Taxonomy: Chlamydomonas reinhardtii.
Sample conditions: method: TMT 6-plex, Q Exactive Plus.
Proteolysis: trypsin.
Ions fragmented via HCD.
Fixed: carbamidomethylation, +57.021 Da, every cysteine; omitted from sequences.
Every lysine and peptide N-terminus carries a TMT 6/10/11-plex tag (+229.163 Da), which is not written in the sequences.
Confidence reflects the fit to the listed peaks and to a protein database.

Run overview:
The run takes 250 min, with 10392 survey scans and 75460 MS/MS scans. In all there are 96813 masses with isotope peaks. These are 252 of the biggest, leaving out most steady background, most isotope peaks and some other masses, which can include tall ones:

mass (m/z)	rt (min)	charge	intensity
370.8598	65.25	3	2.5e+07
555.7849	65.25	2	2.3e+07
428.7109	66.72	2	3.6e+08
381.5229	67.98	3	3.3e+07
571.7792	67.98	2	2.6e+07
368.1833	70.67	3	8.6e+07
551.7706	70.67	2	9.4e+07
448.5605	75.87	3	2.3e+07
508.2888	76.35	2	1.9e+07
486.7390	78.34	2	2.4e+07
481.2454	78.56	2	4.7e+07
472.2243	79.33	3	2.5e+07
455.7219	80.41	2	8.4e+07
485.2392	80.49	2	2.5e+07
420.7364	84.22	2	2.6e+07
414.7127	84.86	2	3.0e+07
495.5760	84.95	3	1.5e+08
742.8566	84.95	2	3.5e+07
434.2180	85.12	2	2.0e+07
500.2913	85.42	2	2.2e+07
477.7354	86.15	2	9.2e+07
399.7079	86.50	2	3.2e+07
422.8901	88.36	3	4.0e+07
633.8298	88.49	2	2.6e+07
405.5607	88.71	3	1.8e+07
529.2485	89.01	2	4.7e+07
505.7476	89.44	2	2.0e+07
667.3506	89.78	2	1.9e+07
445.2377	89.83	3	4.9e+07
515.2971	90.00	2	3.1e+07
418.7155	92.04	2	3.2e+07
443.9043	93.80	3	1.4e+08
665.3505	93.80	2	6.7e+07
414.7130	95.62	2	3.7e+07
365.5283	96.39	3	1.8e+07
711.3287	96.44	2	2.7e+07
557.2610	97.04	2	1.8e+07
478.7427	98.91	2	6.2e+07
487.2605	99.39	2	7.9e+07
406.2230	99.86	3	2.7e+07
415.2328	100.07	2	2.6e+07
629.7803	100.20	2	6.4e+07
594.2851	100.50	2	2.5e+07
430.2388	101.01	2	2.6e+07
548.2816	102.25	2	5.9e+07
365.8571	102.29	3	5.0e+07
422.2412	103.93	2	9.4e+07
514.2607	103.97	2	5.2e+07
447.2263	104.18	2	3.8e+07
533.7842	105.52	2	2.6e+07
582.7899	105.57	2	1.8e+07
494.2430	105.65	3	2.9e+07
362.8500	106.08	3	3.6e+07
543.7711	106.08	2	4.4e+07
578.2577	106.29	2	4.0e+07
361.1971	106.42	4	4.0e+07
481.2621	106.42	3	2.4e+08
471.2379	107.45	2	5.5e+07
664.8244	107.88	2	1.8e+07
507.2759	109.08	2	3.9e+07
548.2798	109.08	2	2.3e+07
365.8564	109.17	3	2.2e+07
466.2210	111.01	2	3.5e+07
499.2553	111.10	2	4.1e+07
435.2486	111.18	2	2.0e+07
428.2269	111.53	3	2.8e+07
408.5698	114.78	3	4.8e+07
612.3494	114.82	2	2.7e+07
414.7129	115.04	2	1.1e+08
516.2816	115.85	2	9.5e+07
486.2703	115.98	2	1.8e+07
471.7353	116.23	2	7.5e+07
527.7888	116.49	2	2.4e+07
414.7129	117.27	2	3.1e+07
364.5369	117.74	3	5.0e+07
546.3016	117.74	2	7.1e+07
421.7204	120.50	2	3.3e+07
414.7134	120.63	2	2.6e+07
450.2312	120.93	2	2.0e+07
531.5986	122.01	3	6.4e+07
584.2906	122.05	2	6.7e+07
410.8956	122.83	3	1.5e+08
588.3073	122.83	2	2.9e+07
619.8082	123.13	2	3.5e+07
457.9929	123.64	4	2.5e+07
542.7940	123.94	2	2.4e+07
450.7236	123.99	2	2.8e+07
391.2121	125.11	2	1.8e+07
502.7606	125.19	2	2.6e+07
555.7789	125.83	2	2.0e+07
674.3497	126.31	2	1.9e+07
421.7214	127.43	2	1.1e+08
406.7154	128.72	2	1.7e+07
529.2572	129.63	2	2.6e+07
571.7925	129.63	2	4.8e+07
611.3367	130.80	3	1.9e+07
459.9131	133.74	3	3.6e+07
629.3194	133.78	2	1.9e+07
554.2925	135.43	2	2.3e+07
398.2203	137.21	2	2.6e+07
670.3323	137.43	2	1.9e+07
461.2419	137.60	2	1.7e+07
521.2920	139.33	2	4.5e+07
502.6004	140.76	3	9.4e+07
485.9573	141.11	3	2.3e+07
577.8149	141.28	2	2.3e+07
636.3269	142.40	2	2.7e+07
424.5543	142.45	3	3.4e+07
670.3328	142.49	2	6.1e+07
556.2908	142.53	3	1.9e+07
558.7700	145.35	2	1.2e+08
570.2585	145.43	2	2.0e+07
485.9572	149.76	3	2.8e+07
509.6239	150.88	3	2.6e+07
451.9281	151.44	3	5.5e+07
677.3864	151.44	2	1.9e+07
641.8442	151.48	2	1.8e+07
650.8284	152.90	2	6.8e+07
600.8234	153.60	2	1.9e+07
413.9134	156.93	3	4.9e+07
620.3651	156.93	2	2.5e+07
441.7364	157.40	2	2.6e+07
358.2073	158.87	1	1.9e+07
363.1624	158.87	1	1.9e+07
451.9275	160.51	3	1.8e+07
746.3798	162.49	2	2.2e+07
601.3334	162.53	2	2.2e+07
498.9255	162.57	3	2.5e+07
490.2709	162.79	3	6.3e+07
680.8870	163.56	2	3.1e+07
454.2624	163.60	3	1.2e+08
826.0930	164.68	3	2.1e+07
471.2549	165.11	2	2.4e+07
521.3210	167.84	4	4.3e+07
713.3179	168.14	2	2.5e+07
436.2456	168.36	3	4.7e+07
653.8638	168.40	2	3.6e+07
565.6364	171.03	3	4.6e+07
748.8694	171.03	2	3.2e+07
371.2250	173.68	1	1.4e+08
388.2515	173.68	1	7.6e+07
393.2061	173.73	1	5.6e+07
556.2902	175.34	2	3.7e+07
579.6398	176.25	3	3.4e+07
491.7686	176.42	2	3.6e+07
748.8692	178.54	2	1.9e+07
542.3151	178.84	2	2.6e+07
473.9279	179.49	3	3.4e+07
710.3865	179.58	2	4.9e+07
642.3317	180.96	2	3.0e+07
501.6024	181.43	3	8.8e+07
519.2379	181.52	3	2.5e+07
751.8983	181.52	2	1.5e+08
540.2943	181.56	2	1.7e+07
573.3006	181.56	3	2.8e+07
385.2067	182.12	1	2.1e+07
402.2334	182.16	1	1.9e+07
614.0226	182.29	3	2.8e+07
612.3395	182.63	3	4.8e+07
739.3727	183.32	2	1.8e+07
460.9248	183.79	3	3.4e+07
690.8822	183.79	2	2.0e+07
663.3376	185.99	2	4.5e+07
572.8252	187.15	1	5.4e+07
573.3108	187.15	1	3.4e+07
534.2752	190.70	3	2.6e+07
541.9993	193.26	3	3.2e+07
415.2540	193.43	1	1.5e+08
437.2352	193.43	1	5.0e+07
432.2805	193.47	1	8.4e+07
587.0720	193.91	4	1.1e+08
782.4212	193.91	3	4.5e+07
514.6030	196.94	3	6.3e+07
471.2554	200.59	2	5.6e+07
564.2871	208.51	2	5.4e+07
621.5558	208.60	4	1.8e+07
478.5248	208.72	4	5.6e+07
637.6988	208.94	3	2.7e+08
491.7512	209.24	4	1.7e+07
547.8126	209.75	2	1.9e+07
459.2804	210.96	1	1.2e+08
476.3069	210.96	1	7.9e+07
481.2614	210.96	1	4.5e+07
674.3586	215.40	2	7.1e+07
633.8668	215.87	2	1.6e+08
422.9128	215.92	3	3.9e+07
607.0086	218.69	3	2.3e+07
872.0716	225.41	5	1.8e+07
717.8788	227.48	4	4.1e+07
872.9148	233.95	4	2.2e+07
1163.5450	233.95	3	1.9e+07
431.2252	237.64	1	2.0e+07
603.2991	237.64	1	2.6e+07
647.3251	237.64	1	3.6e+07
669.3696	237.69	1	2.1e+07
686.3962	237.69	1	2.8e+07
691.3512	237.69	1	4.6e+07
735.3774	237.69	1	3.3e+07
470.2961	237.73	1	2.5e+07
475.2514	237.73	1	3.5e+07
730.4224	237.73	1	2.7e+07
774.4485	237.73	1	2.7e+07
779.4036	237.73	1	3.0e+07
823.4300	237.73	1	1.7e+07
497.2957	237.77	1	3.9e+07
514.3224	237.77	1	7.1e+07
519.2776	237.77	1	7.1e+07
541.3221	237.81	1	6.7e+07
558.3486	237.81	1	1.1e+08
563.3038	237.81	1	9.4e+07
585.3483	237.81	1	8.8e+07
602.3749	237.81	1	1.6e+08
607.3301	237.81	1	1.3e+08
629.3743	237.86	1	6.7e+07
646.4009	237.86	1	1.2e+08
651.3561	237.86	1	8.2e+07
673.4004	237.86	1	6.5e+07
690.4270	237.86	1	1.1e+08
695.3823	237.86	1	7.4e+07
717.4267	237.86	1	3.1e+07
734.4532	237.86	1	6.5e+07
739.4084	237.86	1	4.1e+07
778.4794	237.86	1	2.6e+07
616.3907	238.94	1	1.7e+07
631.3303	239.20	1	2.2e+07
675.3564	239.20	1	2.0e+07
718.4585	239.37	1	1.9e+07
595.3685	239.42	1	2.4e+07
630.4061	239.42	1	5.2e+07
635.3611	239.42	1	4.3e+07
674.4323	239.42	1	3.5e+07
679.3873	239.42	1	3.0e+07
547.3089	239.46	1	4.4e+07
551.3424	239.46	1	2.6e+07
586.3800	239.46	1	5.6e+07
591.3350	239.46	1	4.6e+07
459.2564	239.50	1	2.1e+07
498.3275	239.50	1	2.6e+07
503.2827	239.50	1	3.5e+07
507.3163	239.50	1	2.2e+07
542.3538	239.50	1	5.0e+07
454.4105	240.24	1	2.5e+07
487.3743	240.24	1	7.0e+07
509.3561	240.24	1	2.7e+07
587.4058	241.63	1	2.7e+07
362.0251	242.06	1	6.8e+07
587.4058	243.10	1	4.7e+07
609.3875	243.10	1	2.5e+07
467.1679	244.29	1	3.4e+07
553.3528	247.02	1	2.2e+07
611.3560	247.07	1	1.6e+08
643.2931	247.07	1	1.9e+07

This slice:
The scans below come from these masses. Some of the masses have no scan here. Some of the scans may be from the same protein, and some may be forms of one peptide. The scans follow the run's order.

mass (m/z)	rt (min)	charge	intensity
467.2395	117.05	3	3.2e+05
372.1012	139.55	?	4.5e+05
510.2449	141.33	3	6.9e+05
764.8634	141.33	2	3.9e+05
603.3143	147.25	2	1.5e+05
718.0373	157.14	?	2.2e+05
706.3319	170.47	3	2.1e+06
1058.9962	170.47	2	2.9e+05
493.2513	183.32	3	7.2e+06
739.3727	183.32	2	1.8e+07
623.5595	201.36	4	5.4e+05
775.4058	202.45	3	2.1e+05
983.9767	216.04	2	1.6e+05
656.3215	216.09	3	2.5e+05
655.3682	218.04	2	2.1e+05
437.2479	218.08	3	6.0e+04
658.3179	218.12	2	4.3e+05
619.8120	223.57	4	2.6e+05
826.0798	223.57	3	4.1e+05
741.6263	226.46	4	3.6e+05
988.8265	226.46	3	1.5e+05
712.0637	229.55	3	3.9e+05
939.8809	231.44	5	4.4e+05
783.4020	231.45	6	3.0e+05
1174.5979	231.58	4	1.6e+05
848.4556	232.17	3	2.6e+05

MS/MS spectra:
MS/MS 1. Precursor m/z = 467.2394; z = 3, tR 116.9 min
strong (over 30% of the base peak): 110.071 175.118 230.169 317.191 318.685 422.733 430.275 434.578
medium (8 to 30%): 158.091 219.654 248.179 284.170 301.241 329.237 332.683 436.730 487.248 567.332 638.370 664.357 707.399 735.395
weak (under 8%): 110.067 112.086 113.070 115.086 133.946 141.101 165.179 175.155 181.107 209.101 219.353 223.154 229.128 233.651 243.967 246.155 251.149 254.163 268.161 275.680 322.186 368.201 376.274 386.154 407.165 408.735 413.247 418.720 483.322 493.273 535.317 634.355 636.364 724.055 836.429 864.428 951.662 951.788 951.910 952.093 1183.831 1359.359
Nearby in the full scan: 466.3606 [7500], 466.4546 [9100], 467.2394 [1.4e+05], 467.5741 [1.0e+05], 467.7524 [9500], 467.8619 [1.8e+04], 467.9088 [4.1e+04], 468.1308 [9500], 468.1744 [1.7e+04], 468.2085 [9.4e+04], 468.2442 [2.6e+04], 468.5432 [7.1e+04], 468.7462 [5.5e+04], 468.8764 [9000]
Shortlist: {"VHS(+79.97)EAHLAAR": "near certain, 99%"}
Source protein: Guanylate cyclase domain-containing protein (CHLRE_14g624450v5, A0A2K3CYA8)
Peak identities:
imm(H): 110.071
y4: 430.275
whole tag: 230.169
y1: 175.118
y3: 317.191
precursor-H3PO4(3+): 434.578
b5-H3PO4: 735.395
y5(2+): 284.170
b1: 329.237
b4-H3PO4: 664.357
b6-H3PO4(2+): 436.730
y5: 567.332
b4-H3PO4(2+): 332.683
y6: 638.370
y1-NH3: 158.091
y9-H3PO4(2+): 487.248
a1: 301.241
b5-H3PO4(2+): 368.201
imm(R-NH3): 112.086
b3-H3PO4(2+): 268.161
y2: 246.155
y2-NH3: 229.128
int. AH: 209.101
y4-NH3: 413.247
int. AH-CO: 181.107
b2(2+): 233.651
int. HL-CO: 223.154
y8-H3PO4: 836.429
int. AHL: 322.186
int. HL: 251.149
b3-H3PO4: 535.317
b7-H3PO4(2+): 493.273
y8-H3PO4(2+): 418.720

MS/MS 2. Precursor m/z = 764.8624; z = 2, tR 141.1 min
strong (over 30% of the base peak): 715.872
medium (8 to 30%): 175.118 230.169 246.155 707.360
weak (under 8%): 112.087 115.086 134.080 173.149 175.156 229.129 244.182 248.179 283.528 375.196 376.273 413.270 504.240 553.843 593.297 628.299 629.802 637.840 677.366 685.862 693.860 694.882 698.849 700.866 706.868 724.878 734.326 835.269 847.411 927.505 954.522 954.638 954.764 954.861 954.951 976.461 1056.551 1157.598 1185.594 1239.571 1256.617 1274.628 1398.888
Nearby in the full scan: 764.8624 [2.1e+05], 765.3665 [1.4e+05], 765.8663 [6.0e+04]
Shortlist: {"S(+79.97)RELTEEEAR": "near certain, 99%"}
Source protein: Outer dynein arm protein 1 (ODA1, A8JF70)
Peak identities:
precursor-H3PO4(2+): 715.872
y2: 246.155
whole tag: 230.169
y1: 175.118
b8-H3PO4: 1185.594
b9-H3PO4: 1256.617
y3: 375.196
b6-H3PO4: 927.505
b8-H3PO4(2+): 593.297
imm(R-NH3): 112.087
y7: 847.411
y8: 976.461
y4: 504.240
y2-NH3: 229.129
b7-H3PO4: 1056.551
y6: 734.326

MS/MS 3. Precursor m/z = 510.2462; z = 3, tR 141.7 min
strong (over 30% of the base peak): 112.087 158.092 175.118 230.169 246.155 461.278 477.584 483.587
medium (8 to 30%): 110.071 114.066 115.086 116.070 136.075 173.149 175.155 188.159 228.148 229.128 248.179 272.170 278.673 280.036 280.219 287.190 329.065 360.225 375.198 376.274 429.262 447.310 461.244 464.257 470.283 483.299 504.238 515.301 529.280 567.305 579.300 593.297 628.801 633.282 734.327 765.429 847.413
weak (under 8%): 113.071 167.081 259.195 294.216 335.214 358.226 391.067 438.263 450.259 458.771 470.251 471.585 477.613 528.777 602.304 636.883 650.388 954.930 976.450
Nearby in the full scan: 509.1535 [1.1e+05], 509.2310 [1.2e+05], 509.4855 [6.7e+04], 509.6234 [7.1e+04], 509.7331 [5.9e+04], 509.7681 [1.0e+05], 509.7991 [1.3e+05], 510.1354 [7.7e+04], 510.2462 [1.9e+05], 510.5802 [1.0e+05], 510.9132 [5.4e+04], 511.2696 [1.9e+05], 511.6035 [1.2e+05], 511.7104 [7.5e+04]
Same neutral mass as scan 2, in a different charge state. The peaks in common include that scan's y1, y2, y3, y4, y6, y7 and y8.
Shortlist: {"S(+79.97)RELTEEEAR": "near certain, 99%"}
Source protein: Outer dynein arm protein 1 (ODA1, A8JF70)
Peak identities:
whole tag: 230.169
y1: 175.118
y2: 246.155
precursor-H3PO4(3+): 477.584
imm(R-NH3): 112.087
y1-NH3: 158.092
y4: 504.238
y6: 734.327
y5: 633.282
b2-H3PO4(2+): 228.148
y3: 375.198
b8-H3PO4(2+): 593.297
y2-NH3: 229.128
y7: 847.413
b6-H3PO4(2+): 464.257
b7-H3PO4(2+) M+1: 529.280
b7-H3PO4(2+): 528.777
y8: 976.450

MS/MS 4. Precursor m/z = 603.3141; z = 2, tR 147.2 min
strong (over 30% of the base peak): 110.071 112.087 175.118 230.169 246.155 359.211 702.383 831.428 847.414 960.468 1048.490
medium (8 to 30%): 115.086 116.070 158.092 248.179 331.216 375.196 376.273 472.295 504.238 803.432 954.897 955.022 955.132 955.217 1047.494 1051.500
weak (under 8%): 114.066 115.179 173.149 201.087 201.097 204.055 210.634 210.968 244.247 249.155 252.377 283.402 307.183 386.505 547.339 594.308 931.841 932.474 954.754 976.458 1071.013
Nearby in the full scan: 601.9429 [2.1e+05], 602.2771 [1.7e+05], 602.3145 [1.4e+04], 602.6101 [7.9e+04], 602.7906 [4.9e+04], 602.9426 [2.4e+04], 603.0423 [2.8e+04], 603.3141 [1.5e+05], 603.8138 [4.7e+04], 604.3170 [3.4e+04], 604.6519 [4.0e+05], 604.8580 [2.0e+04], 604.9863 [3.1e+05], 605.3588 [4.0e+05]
Relative to scan 2, this peptide measures about 323.10 Da lighter. Shared peaks include that scan's y1, y2, y3, y4 and y7.
Shortlist: {"ELTEEEAR": "near certain, 99%"}
Source protein: Outer dynein arm protein 1 (ODA1, A8JF70)
Peak identities:
whole tag: 230.169
y2: 246.155
y1: 175.118
b4: 702.383
b5: 831.428
y7: 847.414
imm(R-NH3): 112.087
b1: 359.211
b6: 960.468
y1-NH3: 158.092
y3: 375.196
b2: 472.295
a1: 331.216
a5: 803.432
y4: 504.238
precursor-H2O(2+): 594.308
a6: 932.474
int. EA: 201.087

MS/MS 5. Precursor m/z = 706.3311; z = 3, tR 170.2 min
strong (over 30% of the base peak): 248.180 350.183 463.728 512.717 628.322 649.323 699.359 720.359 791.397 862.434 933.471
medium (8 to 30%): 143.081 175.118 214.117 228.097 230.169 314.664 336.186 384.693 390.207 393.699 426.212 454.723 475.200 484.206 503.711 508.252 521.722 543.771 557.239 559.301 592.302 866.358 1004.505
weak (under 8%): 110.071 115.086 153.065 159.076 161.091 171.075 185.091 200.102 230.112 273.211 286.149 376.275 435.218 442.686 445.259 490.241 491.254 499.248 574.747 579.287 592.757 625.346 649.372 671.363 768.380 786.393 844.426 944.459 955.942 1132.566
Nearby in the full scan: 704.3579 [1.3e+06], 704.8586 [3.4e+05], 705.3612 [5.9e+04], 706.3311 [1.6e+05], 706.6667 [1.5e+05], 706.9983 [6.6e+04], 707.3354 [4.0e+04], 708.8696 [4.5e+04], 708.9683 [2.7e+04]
Shortlist: {"ASGNS(+79.97)ASTGAAAAAAGTTSQR": "near certain, 99%"}
Source protein: Guanylate cyclase domain-containing protein (CHLRE_14g624450v5, A0A2K3CYA8)
Peak identities:
y6: 649.323
b6-H3PO4: 699.359
y8: 791.397
y7: 720.359
y9: 862.434
y10: 933.471
b5-H3PO4: 628.322
y11: 1004.505
y1: 175.118
whole tag: 230.169
int. AA: 143.081
b7-H2O: 866.358
b4: 559.301
int. AAA: 214.117
y3: 390.207
y5: 592.302
int. AA-CO: 115.086
y13: 1132.566
int. GAA: 200.102
y4: 491.254
int. TGA: 230.112
y9-H2O: 844.426
int. AS: 159.076
y2-NH3: 286.149
b7-H3PO4: 786.393
b3: 445.259
b9-H3PO4: 944.459
a1: 273.211

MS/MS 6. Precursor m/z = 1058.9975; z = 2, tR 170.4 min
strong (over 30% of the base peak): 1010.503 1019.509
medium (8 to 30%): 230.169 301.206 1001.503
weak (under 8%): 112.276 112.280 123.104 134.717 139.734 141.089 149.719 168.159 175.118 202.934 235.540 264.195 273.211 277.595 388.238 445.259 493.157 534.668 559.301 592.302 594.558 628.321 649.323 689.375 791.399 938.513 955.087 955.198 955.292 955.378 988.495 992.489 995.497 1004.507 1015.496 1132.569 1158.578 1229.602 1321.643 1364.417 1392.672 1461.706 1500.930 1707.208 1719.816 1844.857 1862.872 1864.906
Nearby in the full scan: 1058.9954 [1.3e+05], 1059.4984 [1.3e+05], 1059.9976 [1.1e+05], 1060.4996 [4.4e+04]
Same neutral mass as scan 5, in a different charge state and at about the same time. The peaks in common include that scan's b3, b4, y1, y5, y6, y8, y11 and y13.
Shortlist: {"ASGNS(+79.97)ASTGAAAAAAGTTSQR": "toss-up, 55%", "ASGNSAS(+79.97)TGAAAAAAGTTSQR": "long shot, 25%", "ASGNSAST(+79.97)GAAAAAAGTTSQR": "long shot, 15%"}
The doubt is over which residue is modified.
Source protein: Guanylate cyclase domain-containing protein (CHLRE_14g624450v5, A0A2K3CYA8)
Peak identities for the leading candidate:
whole tag: 230.169
b1: 301.206
b4: 559.301
a1: 273.211
b2: 388.238
y6: 649.323
y8: 791.399
y1: 175.118
b10-H3PO4: 1015.496
b5-H3PO4: 628.321
y11: 1004.507
y13: 1132.569
b3: 445.259
y5: 592.302

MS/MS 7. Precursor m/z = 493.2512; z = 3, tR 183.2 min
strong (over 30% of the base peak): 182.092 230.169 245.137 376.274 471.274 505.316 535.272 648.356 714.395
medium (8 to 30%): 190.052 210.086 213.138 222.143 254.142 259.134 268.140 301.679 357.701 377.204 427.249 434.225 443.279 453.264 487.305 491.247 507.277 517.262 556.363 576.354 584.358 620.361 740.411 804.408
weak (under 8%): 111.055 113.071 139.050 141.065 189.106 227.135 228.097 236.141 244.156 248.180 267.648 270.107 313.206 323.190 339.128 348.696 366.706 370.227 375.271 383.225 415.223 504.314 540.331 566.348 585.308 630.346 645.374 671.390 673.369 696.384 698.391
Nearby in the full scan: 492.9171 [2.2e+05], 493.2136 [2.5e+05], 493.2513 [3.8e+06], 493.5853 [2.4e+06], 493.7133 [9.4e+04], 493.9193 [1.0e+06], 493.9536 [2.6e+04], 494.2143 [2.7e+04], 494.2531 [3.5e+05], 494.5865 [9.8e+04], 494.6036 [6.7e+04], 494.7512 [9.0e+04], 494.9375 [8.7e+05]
Shortlist: {"M(+15.99)GTLSS(+79.97)AEK": "very likely, 95%", "M(+15.99)GTLS(+79.97)SAEK": "long shot, 5%"}
The doubt is over which residue is modified.
Source protein: Outer dynein arm protein 1 (ODA1, A8JF70)
Peak identities for the leading candidate:
y1: 376.274
y2: 505.316
b3: 535.272
b3-CH4SO: 471.274
b4: 648.356
whole tag: 230.169
y2-H2O: 487.305
b3-H2O: 517.262
b4-CH4SO: 584.358
b2: 434.225
a3: 507.277
a4: 620.361
b1: 377.204
b6-H3PO4: 804.408
y3: 576.354
y2-H2O(2+): 244.156
b2-CH4SO: 370.227
y4-H3PO4: 645.374
y4-H3PO4(2+): 323.190
b4-H2O: 630.346
y5-H3PO4(2+): 366.706
b5-CH4SO: 671.390

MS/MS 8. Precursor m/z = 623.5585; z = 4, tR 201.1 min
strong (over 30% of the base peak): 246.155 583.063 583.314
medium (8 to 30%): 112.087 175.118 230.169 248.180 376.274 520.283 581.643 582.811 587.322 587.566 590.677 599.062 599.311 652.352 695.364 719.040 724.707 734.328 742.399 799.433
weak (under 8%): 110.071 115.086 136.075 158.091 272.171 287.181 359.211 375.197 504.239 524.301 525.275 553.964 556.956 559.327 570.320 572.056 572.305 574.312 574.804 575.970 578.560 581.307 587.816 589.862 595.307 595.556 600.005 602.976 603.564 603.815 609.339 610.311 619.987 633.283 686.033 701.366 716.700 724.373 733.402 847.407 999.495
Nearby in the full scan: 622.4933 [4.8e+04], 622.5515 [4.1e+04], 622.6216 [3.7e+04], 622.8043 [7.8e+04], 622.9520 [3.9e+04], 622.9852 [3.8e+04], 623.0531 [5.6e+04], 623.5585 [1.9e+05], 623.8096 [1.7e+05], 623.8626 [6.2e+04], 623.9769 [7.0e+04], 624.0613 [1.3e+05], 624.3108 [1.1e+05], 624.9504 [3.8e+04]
Against scan 3, this peptide measures about 962.49 Da heavier. Shared peaks include scan 3's y1, y2, y3, y4, y5, y6 and y7.
Shortlist: {"ELDM(+15.99)TKS(+79.97)RELTEEEAR": "toss-up, 60%", "ELDM(+15.99)T(+79.97)KSRELTEEEAR": "long shot, 35%"}
The doubt is over which residue is modified.
Source protein: Outer dynein arm protein 1 (ODA1, A8JF70)
Peak identities for the leading candidate:
y2: 246.155
b3: 587.322
whole tag: 230.169
precursor-H3PO4(4+): 599.062
y1: 175.118
imm(R-NH3): 112.087
precursor-H3PO4(4+) M+1: 599.311
y6: 734.328
b1: 359.211
y4: 504.239
y1-NH3: 158.091
y5: 633.283
y3: 375.197
a3: 559.327
y7: 847.407

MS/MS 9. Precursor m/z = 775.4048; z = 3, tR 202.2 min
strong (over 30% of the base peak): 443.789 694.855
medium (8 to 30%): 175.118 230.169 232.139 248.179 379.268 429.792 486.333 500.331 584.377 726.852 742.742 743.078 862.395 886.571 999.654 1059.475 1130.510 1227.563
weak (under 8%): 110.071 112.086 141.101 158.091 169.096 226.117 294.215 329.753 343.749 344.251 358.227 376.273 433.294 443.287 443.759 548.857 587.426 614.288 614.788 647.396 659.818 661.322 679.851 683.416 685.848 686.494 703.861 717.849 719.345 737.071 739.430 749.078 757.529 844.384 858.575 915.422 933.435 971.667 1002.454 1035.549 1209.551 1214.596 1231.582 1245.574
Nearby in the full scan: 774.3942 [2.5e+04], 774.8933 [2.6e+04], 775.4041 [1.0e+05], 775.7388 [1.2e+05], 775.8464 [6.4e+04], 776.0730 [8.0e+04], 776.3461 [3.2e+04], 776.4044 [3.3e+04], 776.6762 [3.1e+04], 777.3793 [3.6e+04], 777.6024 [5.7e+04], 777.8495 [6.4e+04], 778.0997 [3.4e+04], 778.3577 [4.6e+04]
Shortlist: {"KVAELPAGS(+79.97)ASGGGTAAEGR": "near certain, 99%"}
Source protein: Guanylate cyclase domain-containing protein (CHLRE_14g624450v5, A0A2K3CYA8)
Peak identities:
b4(2+): 443.789
b5(2+): 500.331
b4: 886.571
y1: 175.118
y15-H3PO4: 1227.563
whole tag: 230.169
b5: 999.654
precursor-H3PO4(3+) M+1: 743.078
b3(2+): 379.268
y13-H3PO4: 1059.475
y2: 232.139
b7(2+): 584.377
y10: 862.395
y14-H3PO4: 1130.510
precursor-H3PO4(3+): 742.742
a4: 858.575
b6(2+): 548.857
b9-H3PO4(2+): 647.396
int. PA: 169.096
b3: 757.529
y12-H3PO4: 1002.454
y11-H2O: 915.422
int. PAG: 226.117
b1: 587.426
y15-H3PO4(2+) M+1: 614.788
imm(R-NH3): 112.086
y15-H3PO4(2+): 614.288
b2: 686.494
y1-NH3: 158.091
y10-H2O: 844.384
int. PA-CO: 141.101
y7: 661.322
y11: 933.435
b1(2+): 294.215
b2(2+): 343.749

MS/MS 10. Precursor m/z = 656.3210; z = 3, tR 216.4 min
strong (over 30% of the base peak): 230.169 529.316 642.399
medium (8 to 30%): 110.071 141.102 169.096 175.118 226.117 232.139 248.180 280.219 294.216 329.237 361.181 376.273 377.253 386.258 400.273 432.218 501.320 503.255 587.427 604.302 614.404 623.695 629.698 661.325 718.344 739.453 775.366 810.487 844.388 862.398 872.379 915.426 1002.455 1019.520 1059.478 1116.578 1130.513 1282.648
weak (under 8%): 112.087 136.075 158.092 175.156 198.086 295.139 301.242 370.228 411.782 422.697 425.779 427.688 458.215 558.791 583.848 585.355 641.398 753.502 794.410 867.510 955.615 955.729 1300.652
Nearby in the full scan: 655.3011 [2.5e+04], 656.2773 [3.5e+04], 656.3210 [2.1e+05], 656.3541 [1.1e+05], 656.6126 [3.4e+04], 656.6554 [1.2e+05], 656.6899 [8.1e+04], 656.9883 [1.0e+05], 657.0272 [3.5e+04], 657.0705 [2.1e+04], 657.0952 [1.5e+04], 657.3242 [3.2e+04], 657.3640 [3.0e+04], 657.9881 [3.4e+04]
Against scan 9, the neutral mass is about 357.25 Da lighter. Shared peaks include that scan's y1, y2 and y7. Shifted by that mass: that scan's b2 to 329.237 (b1 here), b3 to 400.273 (b2 here), b4 to 529.316 (b3 here), b5 to 642.399 (b4 here).
Shortlist: {"VAELPAGSAS(+79.97)GGGTAAEGR": "very likely, 90%", "VAELPAGS(+79.97)ASGGGTAAEGR": "long shot, 5%"}
The doubt is over which residue is modified.
Source protein: Guanylate cyclase domain-containing protein (CHLRE_14g624450v5, A0A2K3CYA8)
Peak identities for the leading candidate:
b4: 642.399
b3: 529.316
whole tag: 230.169
y2: 232.139
y10-H3PO4: 844.388
y1: 175.118
y8: 718.344
y7: 661.325
b6: 810.487
y4: 432.218
int. PAG: 226.117
y9: 775.366
y5: 503.255
int. PA: 169.096
y11-H3PO4: 915.426
b2: 400.273
y13-H3PO4: 1059.478
int. PA-CO: 141.102
b1: 329.237
y14-H3PO4: 1130.513
y3: 361.181
y6: 604.302
a3: 501.320
a4: 614.404
y12-H3PO4: 1002.455
b5: 739.453
b7: 867.510
imm(R-NH3): 112.087
a1: 301.242
y11-H3PO4(2+): 458.215
y1-NH3: 158.092
y10-H3PO4(2+): 422.697

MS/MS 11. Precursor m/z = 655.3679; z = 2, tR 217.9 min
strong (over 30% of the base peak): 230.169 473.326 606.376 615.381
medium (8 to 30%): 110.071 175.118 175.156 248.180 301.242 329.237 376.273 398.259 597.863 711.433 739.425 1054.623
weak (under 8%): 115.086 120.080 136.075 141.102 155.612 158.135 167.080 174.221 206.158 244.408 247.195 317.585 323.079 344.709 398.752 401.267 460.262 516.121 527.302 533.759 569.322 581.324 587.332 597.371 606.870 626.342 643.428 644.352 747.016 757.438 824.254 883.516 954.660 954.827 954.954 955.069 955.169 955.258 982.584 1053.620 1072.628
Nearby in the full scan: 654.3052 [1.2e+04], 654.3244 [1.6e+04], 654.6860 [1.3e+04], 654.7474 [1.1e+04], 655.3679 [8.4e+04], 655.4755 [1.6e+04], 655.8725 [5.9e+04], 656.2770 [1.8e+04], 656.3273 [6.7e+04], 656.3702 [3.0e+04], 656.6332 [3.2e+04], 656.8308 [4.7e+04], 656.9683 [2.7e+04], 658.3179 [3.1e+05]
Shortlist: {"VS(+79.97)GNGLPK": "very likely, 95%"}
Source protein: Guanylate cyclase domain-containing protein (CHLRE_14g624450v5, A0A2K3CYA8)
Peak identities:
precursor-H3PO4(2+): 606.376
whole tag: 230.169
y2: 473.326
b2-H3PO4: 398.259
y1: 376.273
b6-H3PO4: 739.425
a1: 301.242
b1: 329.237
b5-H3PO4: 626.342
y7-H3PO4: 883.516
y4: 643.428
b4-H3PO4: 569.322

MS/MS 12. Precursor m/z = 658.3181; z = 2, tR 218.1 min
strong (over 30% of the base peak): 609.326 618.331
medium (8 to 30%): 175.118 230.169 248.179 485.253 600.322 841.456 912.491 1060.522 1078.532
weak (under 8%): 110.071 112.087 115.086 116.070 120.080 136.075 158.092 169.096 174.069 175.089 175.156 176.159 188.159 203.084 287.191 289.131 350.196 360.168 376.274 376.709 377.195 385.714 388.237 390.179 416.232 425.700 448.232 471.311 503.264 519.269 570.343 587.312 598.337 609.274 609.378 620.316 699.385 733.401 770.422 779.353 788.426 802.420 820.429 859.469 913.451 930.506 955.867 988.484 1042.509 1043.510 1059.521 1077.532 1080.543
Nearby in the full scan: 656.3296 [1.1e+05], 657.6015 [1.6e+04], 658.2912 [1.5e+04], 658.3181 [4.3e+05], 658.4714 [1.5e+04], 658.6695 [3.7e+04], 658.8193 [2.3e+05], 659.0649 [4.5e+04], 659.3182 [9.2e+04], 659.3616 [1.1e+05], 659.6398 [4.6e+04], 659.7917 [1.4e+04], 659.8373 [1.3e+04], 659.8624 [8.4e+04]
Shortlist: {"GES(+79.97)ITAAAMR": "near certain, 99%"}
Source protein: Guanylate cyclase domain-containing protein (CHLRE_14g624450v5, A0A2K3CYA8)
Peak identities:
precursor-H3PO4(2+): 609.326
y1: 175.118
whole tag: 230.169
b7-H3PO4: 841.456
b8-H3PO4: 912.491
b3-H3PO4: 485.253
b6-H3PO4: 770.422
y1-NH3: 158.092
imm(R-NH3): 112.087
y2-NH3: 289.131
b2: 416.232
b4-H3PO4: 598.337
y8-H3PO4: 802.420
y6: 620.316
y7: 733.401
a2: 388.237
b5-H3PO4: 699.385
y5: 519.269
b1: 287.191
y4: 448.232
b5-H2O: 779.353
y3-NH3: 360.168
y3: 377.195
int. AM-CO: 175.089
int. AM: 203.084

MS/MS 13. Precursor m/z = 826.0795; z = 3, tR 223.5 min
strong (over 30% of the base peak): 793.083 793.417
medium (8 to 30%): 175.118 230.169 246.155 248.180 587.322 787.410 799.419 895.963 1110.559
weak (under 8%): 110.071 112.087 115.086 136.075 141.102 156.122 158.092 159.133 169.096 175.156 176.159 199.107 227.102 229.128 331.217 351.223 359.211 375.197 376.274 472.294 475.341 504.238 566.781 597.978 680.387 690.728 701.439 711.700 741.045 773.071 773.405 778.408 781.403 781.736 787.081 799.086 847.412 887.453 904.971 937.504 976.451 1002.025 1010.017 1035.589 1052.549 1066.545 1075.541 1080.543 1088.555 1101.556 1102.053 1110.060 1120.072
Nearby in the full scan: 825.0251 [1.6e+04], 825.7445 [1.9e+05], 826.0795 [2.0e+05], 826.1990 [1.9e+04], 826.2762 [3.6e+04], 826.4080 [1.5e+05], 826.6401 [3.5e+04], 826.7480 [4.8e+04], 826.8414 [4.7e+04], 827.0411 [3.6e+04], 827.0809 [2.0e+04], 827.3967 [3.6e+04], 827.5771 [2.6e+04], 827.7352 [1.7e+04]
Shortlist: {"ELDMTKS(+79.97)RELTEEEAR isolated at M+1": "toss-up, 60%", "ELDMT(+79.97)KSRELTEEEAR isolated at M+1": "toss-up, 40%"}
The doubt is over which residue is modified.
Source protein: Outer dynein arm protein 1 (ODA1, A8JF70)
Peak identities for the leading candidate:
precursor-H3PO4(3+) M+1: 793.417
precursor-H3PO4(3+): 793.083
y2: 246.155
whole tag: 230.169
y1: 175.118
b3: 587.322
y13-H3PO4(2+): 895.963
b14-H3PO4(2+): 1066.545
b1: 359.211
y3: 375.197
imm(R-NH3): 112.087
b13-H3PO4(2+): 1002.025
y4: 504.238
y1-NH3: 158.092
a1: 331.217
y2-NH3: 229.128
y8: 976.451
y15-H3PO4(2+): 1010.017
y9(2+): 566.781
b12-H3PO4(2+): 937.504
b2: 472.294
y7: 847.412

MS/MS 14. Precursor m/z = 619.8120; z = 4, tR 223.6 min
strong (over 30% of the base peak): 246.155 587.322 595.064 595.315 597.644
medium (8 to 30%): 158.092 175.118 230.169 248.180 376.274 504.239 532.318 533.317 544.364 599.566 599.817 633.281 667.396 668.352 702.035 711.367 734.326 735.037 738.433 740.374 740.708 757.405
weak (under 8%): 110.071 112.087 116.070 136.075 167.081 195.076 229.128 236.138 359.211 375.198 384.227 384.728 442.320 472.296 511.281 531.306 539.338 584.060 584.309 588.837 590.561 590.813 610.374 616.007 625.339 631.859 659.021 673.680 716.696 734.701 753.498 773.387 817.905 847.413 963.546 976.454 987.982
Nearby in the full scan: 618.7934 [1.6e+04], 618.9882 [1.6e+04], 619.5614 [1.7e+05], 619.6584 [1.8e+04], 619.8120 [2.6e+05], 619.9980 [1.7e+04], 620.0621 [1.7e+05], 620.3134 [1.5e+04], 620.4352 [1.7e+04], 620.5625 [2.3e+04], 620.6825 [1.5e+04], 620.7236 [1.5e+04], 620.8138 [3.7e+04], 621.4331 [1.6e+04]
Shortlist: {"ELDMTKS(+79.97)RELTEEEAR isolated at M+1": "likely, 80%", "ELDMT(+79.97)KSRELTEEEAR isolated at M+1": "long shot, 20%"}
The doubt is over which residue is modified.
Source protein: Outer dynein arm protein 1 (ODA1, A8JF70)
Peak identities for the leading candidate:
precursor-H3PO4(4+) M+1: 595.315
precursor-H3PO4(4+): 595.064
y2: 246.155
b3: 587.322
whole tag: 230.169
y1: 175.118
y1-NH3: 158.092
y6: 734.326
y4: 504.239
y5: 633.281
b1: 359.211
y3: 375.198
y7: 847.413
imm(R-NH3): 112.087
y8: 976.454
y2-NH3: 229.128
b2: 472.296
b6(2+): 588.837

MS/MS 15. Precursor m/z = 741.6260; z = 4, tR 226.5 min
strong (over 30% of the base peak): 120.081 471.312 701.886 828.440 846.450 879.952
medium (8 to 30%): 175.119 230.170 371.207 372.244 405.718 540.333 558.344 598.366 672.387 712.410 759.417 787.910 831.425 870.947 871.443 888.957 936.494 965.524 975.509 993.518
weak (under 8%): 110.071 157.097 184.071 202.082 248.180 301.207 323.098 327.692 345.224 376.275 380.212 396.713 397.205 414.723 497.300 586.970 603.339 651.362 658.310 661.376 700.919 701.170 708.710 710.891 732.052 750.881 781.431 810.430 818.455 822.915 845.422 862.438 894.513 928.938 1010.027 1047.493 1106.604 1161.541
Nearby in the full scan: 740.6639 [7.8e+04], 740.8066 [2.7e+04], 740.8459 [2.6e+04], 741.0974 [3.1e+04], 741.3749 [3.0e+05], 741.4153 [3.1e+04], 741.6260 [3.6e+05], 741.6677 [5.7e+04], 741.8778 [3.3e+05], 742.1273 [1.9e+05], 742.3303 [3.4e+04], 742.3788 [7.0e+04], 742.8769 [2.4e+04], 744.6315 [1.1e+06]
Shortlist: {"AAVSNSSFLPSGDTHNRLS(+79.97)NPGVAVR isolated at M+1": "near certain, 99%"}
Source protein: Guanylate cyclase domain-containing protein (CHLRE_14g624450v5, A0A2K3CYA8)
Peak identities:
y17-H3PO4(2+): 879.952
imm(F): 120.081
b7-H2O: 828.440
b7: 846.450
b3: 471.312
y13-H3PO4(2+): 701.886
b8: 993.518
y1: 175.119
b4: 558.344
y16-H3PO4(2+): 831.425
b5: 672.387
b2: 372.244
y6: 598.366
b6: 759.417
whole tag: 230.170
b8-H2O: 975.509
y18-H3PO4(2+): 936.494
a8: 965.524
y7: 712.410
y15-H3PO4(2+): 787.910
b4-H2O: 540.333
a7: 818.455
y19-H3PO4(2+): 1010.027
y8-H3PO4: 781.431
y9-H3PO4: 894.513
imm(H): 110.071
b1: 301.207
y12-H3PO4(2+): 651.362
int. SN-H2O: 184.071
y17(2+): 928.938
y13(2+): 750.881
b9: 1106.604
int. SN: 202.082
y3: 345.224
int. GV: 157.097

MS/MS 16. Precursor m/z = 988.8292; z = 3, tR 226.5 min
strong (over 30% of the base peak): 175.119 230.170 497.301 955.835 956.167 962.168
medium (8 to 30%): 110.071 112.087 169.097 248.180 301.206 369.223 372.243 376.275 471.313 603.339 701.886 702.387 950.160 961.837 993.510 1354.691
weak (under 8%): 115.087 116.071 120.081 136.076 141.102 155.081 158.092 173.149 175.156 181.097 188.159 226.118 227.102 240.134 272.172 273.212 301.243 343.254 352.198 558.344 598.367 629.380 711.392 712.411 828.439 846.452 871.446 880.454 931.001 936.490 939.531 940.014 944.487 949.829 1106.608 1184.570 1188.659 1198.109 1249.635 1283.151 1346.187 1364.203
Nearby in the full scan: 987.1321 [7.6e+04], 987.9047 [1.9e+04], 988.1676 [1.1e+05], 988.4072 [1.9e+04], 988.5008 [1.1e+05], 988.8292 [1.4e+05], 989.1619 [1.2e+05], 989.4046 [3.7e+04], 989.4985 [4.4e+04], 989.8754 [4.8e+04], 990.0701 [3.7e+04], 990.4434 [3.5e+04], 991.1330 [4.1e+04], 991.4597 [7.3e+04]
Shortlist: {"AAVSNSSFLPSGDTHNRLS(+79.97)NPGVAVR isolated at M+2": "toss-up, 55%", "AAVSNSSFLPSGDT(+79.97)HNRLSNPGVAVR isolated at M+2": "long shot, 25%", "AAVSNSSFLPS(+79.97)GDTHN(+0.98)RLSNPGVAVR isolated at M+1": "long shot, 5%"}
Source protein: Guanylate cyclase domain-containing protein (CHLRE_14g624450v5, A0A2K3CYA8)
Peak identities for the leading candidate:
whole tag: 230.170
y1: 175.119
y13-H3PO4(2+) M+1: 702.387
b2: 372.243
b1: 301.206
y13-H3PO4(2+): 701.886
b3: 471.313
imm(R-NH3): 112.087
b8: 993.510
imm(H): 110.071
imm(F): 120.081
a1: 273.212
y6: 598.367
b4: 558.344
b7: 846.452
b9: 1106.608
y7: 712.411
y1-NH3: 158.092
b7-H2O: 828.439
y18-H3PO4(2+): 936.490

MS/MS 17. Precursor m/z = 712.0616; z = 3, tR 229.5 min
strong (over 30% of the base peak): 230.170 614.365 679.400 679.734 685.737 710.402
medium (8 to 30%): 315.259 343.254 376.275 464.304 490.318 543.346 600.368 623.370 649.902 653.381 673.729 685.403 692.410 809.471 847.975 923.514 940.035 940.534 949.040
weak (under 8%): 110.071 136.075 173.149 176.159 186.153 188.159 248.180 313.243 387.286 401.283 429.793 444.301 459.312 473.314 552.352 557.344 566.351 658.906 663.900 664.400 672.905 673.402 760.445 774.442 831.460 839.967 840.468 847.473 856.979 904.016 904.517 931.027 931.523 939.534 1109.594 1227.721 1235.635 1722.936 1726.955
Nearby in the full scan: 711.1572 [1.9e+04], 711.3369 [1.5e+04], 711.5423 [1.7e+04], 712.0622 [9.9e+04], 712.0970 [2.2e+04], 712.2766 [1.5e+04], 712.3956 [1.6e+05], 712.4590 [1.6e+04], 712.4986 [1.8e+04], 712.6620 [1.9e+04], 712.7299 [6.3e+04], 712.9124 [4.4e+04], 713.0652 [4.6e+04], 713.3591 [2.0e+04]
Shortlist: {"ITKGS(+79.97)WNVGYNK": "near certain, 99%"}
Source protein: Outer dynein arm protein 1 (ODA1, A8JF70)
Peak identities:
whole tag: 230.170
y4: 710.402
precursor-H3PO4(3+): 679.400
b7-H3PO4(2+): 614.365
y2: 490.318
b5-H3PO4(2+): 464.304
y1: 376.275
b1: 343.254
y5: 809.471
a1: 315.259
y3: 653.381
y11-H3PO4(2+) M+1: 847.975
y6: 923.514
b9-H3PO4(2+): 692.410
b8-H3PO4(2+) M+1: 664.400
b8-H3PO4(2+): 663.900
b6-H3PO4(2+): 557.344
b3(2+): 401.283
b4(2+): 429.793
b2: 444.301
y11-H3PO4(2+): 847.473
imm(Y): 136.075
y7: 1109.594
y9-H3PO4: 1235.635
b7-H3PO4: 1227.721

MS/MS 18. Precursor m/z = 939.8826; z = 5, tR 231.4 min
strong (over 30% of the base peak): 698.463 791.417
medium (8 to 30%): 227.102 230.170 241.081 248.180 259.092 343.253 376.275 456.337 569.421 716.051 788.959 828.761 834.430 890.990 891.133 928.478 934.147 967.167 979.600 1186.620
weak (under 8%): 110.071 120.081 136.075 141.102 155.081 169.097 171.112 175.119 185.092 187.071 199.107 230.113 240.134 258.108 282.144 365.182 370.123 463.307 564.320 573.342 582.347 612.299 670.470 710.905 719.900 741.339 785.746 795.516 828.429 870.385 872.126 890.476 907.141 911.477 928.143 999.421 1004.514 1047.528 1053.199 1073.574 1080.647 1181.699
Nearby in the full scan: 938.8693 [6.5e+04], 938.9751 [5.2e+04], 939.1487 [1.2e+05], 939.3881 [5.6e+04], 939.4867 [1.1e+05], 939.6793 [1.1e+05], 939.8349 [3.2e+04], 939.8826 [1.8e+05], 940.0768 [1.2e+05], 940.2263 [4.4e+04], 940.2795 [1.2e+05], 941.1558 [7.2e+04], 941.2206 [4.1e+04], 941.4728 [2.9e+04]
Shortlist: {"IIIEPPSTTQEEEVEGLEPEPVEEDRPLT(+79.97)REHLESK isolated at M+2": "likely, 80%", "IIIEPPSTTQEEEVEGLEPEPVEEDRPLTREHLES(+79.97)K isolated at M+2": "long shot, 5%"}
The doubt is over which residue is modified.
Source protein: Outer dynein arm protein 1 (ODA1, A8JF70)
Peak identities for the leading candidate:
b4: 698.463
whole tag: 230.170
b3: 569.421
b2: 456.337
y1: 376.275
b1: 343.253
y18-H3PO4(2+): 1186.620
y11-H3PO4(2+): 788.959
b7: 979.600
y2: 463.307
y16-H3PO4(2+): 1073.574
y10-H3PO4(2+): 710.905
b5: 795.516
y7(2+): 564.320
b8: 1080.647
b9: 1181.699
imm(H): 110.071
a4: 670.470
int. PPS: 282.144
int. PPSTTQ: 612.299

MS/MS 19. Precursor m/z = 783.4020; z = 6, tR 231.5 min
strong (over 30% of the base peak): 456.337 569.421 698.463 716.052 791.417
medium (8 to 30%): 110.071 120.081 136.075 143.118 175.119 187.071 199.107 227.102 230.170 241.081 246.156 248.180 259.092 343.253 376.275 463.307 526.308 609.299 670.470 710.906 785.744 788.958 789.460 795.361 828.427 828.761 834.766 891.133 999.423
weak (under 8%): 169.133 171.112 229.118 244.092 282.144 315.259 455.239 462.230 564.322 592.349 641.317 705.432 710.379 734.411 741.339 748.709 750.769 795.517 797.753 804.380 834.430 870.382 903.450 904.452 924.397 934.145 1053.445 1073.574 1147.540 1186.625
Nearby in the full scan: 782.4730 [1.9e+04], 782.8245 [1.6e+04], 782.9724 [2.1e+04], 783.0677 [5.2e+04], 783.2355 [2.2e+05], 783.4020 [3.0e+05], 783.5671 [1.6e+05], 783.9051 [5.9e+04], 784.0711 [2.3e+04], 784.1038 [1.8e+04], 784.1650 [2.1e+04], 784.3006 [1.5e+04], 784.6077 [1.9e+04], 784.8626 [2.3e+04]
Shortlist: {"IIIEPPSTTQEEEVEGLEPEPVEEDRPLT(+79.97)REHLESK isolated at M+2": "very likely, 85%"}
Source protein: Outer dynein arm protein 1 (ODA1, A8JF70)
Peak identities:
b4: 698.463
b3: 569.421
b2: 456.337
whole tag: 230.170
b1: 343.253
imm(H): 110.071
y1: 376.275
y10-H3PO4(2+): 710.906
y2: 463.307
y11-H3PO4(2+) M+1: 789.460
a4: 670.470
y11-H3PO4(2+): 788.958
y7(2+): 564.322
int. PPS: 282.144
y16-H3PO4(2+): 1073.574
y3: 592.349
y4: 705.432
y16(3+): 748.709
a1: 315.259
b5: 795.517
y18-H3PO4(2+): 1186.625

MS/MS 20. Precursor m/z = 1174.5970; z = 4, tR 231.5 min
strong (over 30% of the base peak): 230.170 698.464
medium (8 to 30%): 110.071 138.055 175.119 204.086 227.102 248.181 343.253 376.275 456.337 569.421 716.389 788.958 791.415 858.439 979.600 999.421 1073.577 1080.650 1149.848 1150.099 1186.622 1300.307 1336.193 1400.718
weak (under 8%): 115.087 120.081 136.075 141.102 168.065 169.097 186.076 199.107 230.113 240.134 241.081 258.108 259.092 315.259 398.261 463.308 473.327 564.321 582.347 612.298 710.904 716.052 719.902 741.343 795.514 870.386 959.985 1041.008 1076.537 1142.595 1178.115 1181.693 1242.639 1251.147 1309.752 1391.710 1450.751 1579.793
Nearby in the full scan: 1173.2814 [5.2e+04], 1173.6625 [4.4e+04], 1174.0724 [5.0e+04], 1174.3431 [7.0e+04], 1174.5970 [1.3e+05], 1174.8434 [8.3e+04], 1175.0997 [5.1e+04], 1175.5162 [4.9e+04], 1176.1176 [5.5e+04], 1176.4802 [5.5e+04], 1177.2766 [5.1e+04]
Shortlist: {"IIIEPPSTTQEEEVEGLEPEPVEEDRPLT(+79.97)REHLESK isolated at M+2": "very likely, 90%", "IIIEPPSTTQEEEVEGLEPEPVEEDRPLTREHLES(+79.97)K isolated at M+2": "long shot, 5%"}
The doubt is over which residue is modified.
Source protein: Outer dynein arm protein 1 (ODA1, A8JF70)
Peak identities for the leading candidate:
b4: 698.464
whole tag: 230.170
y18-H3PO4(2+): 1186.622
b3: 569.421
b2: 456.337
b1: 343.253
y1: 376.275
y11-H3PO4(2+): 788.958
int. EP: 227.102
b8: 1080.650
y21-H3PO4(2+): 1336.193
y16-H3PO4(2+): 1073.577
y22-H3PO4(2+): 1400.718
imm(H): 110.071
b7: 979.600
b5: 795.514
y2: 463.308
int. EE-H2O: 241.081
int. EE: 259.092
y19-H3PO4(2+): 1251.147
b9: 1181.693
a1: 315.259
y7(2+): 564.321
int. EP-CO: 199.107
int. TQ: 230.113
b10: 1309.752
y13(2+): 959.985
int. QE: 258.108
y10-H3PO4(2+): 710.904
int. PPSTTQ: 612.298

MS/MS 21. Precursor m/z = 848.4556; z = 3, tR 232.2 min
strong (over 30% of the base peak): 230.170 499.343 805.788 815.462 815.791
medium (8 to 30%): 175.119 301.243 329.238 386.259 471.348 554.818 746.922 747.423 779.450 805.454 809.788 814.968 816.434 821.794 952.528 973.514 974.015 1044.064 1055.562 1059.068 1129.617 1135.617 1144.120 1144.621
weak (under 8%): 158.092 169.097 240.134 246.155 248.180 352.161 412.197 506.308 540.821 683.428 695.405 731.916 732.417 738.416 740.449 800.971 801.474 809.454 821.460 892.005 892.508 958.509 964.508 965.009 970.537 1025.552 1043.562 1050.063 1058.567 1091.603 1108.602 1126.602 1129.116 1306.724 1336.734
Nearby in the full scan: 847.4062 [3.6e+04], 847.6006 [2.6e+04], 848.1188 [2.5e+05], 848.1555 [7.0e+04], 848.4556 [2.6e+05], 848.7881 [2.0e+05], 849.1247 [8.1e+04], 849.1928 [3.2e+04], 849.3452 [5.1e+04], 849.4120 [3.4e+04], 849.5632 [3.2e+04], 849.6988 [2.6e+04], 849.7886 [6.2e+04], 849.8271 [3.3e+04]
Shortlist: {"VGLPSGPDRPLAPAAPGSS(+79.97)FLAR isolated at M+1": "toss-up, 55%", "VGLPSGPDRPLAPAAPGS(+79.97)SFLAR isolated at M+1": "toss-up, 40%"}
The doubt is over which residue is modified.
Source protein: Guanylate cyclase domain-containing protein (CHLRE_14g624450v5, A0A2K3CYA8)
Peak identities for the leading candidate:
precursor-H3PO4(3+) M+1: 815.791
precursor-H3PO4(3+): 815.462
b3: 499.343
whole tag: 230.170
y1: 175.119
b2: 386.259
a3: 471.348
b15(2+): 814.968
y20-H3PO4(2+) M+1: 974.015
b1: 329.238
a1: 301.243
b9(2+): 554.818
y22-H3PO4(2+) M+1: 1059.068
y15-H3PO4(2+) M+1: 747.423
y11-H3PO4: 1055.562
y15-H3PO4(2+): 746.922
y8-H3PO4: 816.434
b22-H3PO4(2+): 1135.617
b20-H3PO4(2+) M+1: 1044.064
y20-H3PO4(2+): 973.514
b8: 952.528
b14(2+): 779.450
y10-H3PO4: 958.509
y14-H3PO4: 1336.734
y4: 506.308
b6: 740.449
int. AP: 169.097
b17(2+) M+1: 892.508
b9-NH3: 1091.603
b12(2+): 695.405
b5: 683.428
b20-H3PO4(2+): 1043.562
y1-NH3: 158.092
y22-H3PO4(2+): 1058.567
int. APA: 240.134
y2: 246.155
b17(2+): 892.005
y12-H3PO4: 1126.602

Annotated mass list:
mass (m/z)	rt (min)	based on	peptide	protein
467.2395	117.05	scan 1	VHS(+79.97)EAHLAAR	Guanylate cyclase domain-containing protein (A0A2K3CYA8)
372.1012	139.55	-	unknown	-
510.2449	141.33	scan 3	S(+79.97)RELTEEEAR	ODA1
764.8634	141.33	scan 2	S(+79.97)RELTEEEAR	ODA1
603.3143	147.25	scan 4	ELTEEEAR	ODA1
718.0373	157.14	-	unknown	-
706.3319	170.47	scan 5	ASGNS(+79.97)ASTGAAAAAAGTTSQR	Guanylate cyclase domain-containing protein (A0A2K3CYA8)
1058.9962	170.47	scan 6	ASGNS(+79.97)ASTGAAAAAAGTTSQR (site uncertain)	Guanylate cyclase domain-containing protein (A0A2K3CYA8)
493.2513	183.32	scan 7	M(+15.99)GTLSS(+79.97)AEK (site uncertain)	ODA1
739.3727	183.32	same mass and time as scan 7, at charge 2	M(+15.99)GTLSS(+79.97)AEK (site uncertain)	ODA1
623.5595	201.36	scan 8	ELDM(+15.99)TKS(+79.97)RELTEEEAR (site uncertain)	ODA1
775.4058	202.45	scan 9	KVAELPAGS(+79.97)ASGGGTAAEGR	Guanylate cyclase domain-containing protein (A0A2K3CYA8)
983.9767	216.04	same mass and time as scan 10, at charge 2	VAELPAGSAS(+79.97)GGGTAAEGR (site uncertain)	Guanylate cyclase domain-containing protein (A0A2K3CYA8)
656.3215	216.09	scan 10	VAELPAGSAS(+79.97)GGGTAAEGR (site uncertain)	Guanylate cyclase domain-containing protein (A0A2K3CYA8)
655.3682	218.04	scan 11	VS(+79.97)GNGLPK	Guanylate cyclase domain-containing protein (A0A2K3CYA8)
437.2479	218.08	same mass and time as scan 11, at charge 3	VS(+79.97)GNGLPK	Guanylate cyclase domain-containing protein (A0A2K3CYA8)
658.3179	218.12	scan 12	GES(+79.97)ITAAAMR	Guanylate cyclase domain-containing protein (A0A2K3CYA8)
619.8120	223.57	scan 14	ELDMTKS(+79.97)RELTEEEAR isolated at M+1 (site uncertain)	ODA1
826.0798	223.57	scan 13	ELDMTKS(+79.97)RELTEEEAR isolated at M+1 (site uncertain)	ODA1
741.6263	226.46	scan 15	AAVSNSSFLPSGDTHNRLS(+79.97)NPGVAVR isolated at M+1	Guanylate cyclase domain-containing protein (A0A2K3CYA8)
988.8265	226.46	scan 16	AAVSNSSFLPSGDTHNRLS(+79.97)NPGVAVR isolated at M+2 (modification uncertain)	Guanylate cyclase domain-containing protein (A0A2K3CYA8)
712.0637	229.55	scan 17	ITKGS(+79.97)WNVGYNK	ODA1
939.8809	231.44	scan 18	IIIEPPSTTQEEEVEGLEPEPVEEDRPLT(+79.97)REHLESK isolated at M+2 (site uncertain)	ODA1
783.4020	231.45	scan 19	IIIEPPSTTQEEEVEGLEPEPVEEDRPLT(+79.97)REHLESK isolated at M+2	ODA1
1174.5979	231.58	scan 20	IIIEPPSTTQEEEVEGLEPEPVEEDRPLT(+79.97)REHLESK isolated at M+2 (site uncertain)	ODA1
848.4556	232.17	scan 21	VGLPSGPDRPLAPAAPGSS(+79.97)FLAR isolated at M+1 (site uncertain)	Guanylate cyclase domain-containing protein (A0A2K3CYA8)

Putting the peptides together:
- Scans 1, 5, 6, 9, 10, 11, 12, 15, 16 and 21: 8 peptides of Guanylate cyclase domain-containing protein (CHLRE_14g624450v5, A0A2K3CYA8). These scans cover residues 991-1013, 1165-1174, 1392-1411, 1433-1476 and 1798-1818 of its 2458 residues.
- Scans 2, 3, 4, 7, 8, 13, 14, 17, 18, 19 and 20: 6 peptides of Outer dynein arm protein 1 (ODA1, A8JF70). These scans cover residues 262-270, 274-285, 366-381 and 484-519 of its 552 residues.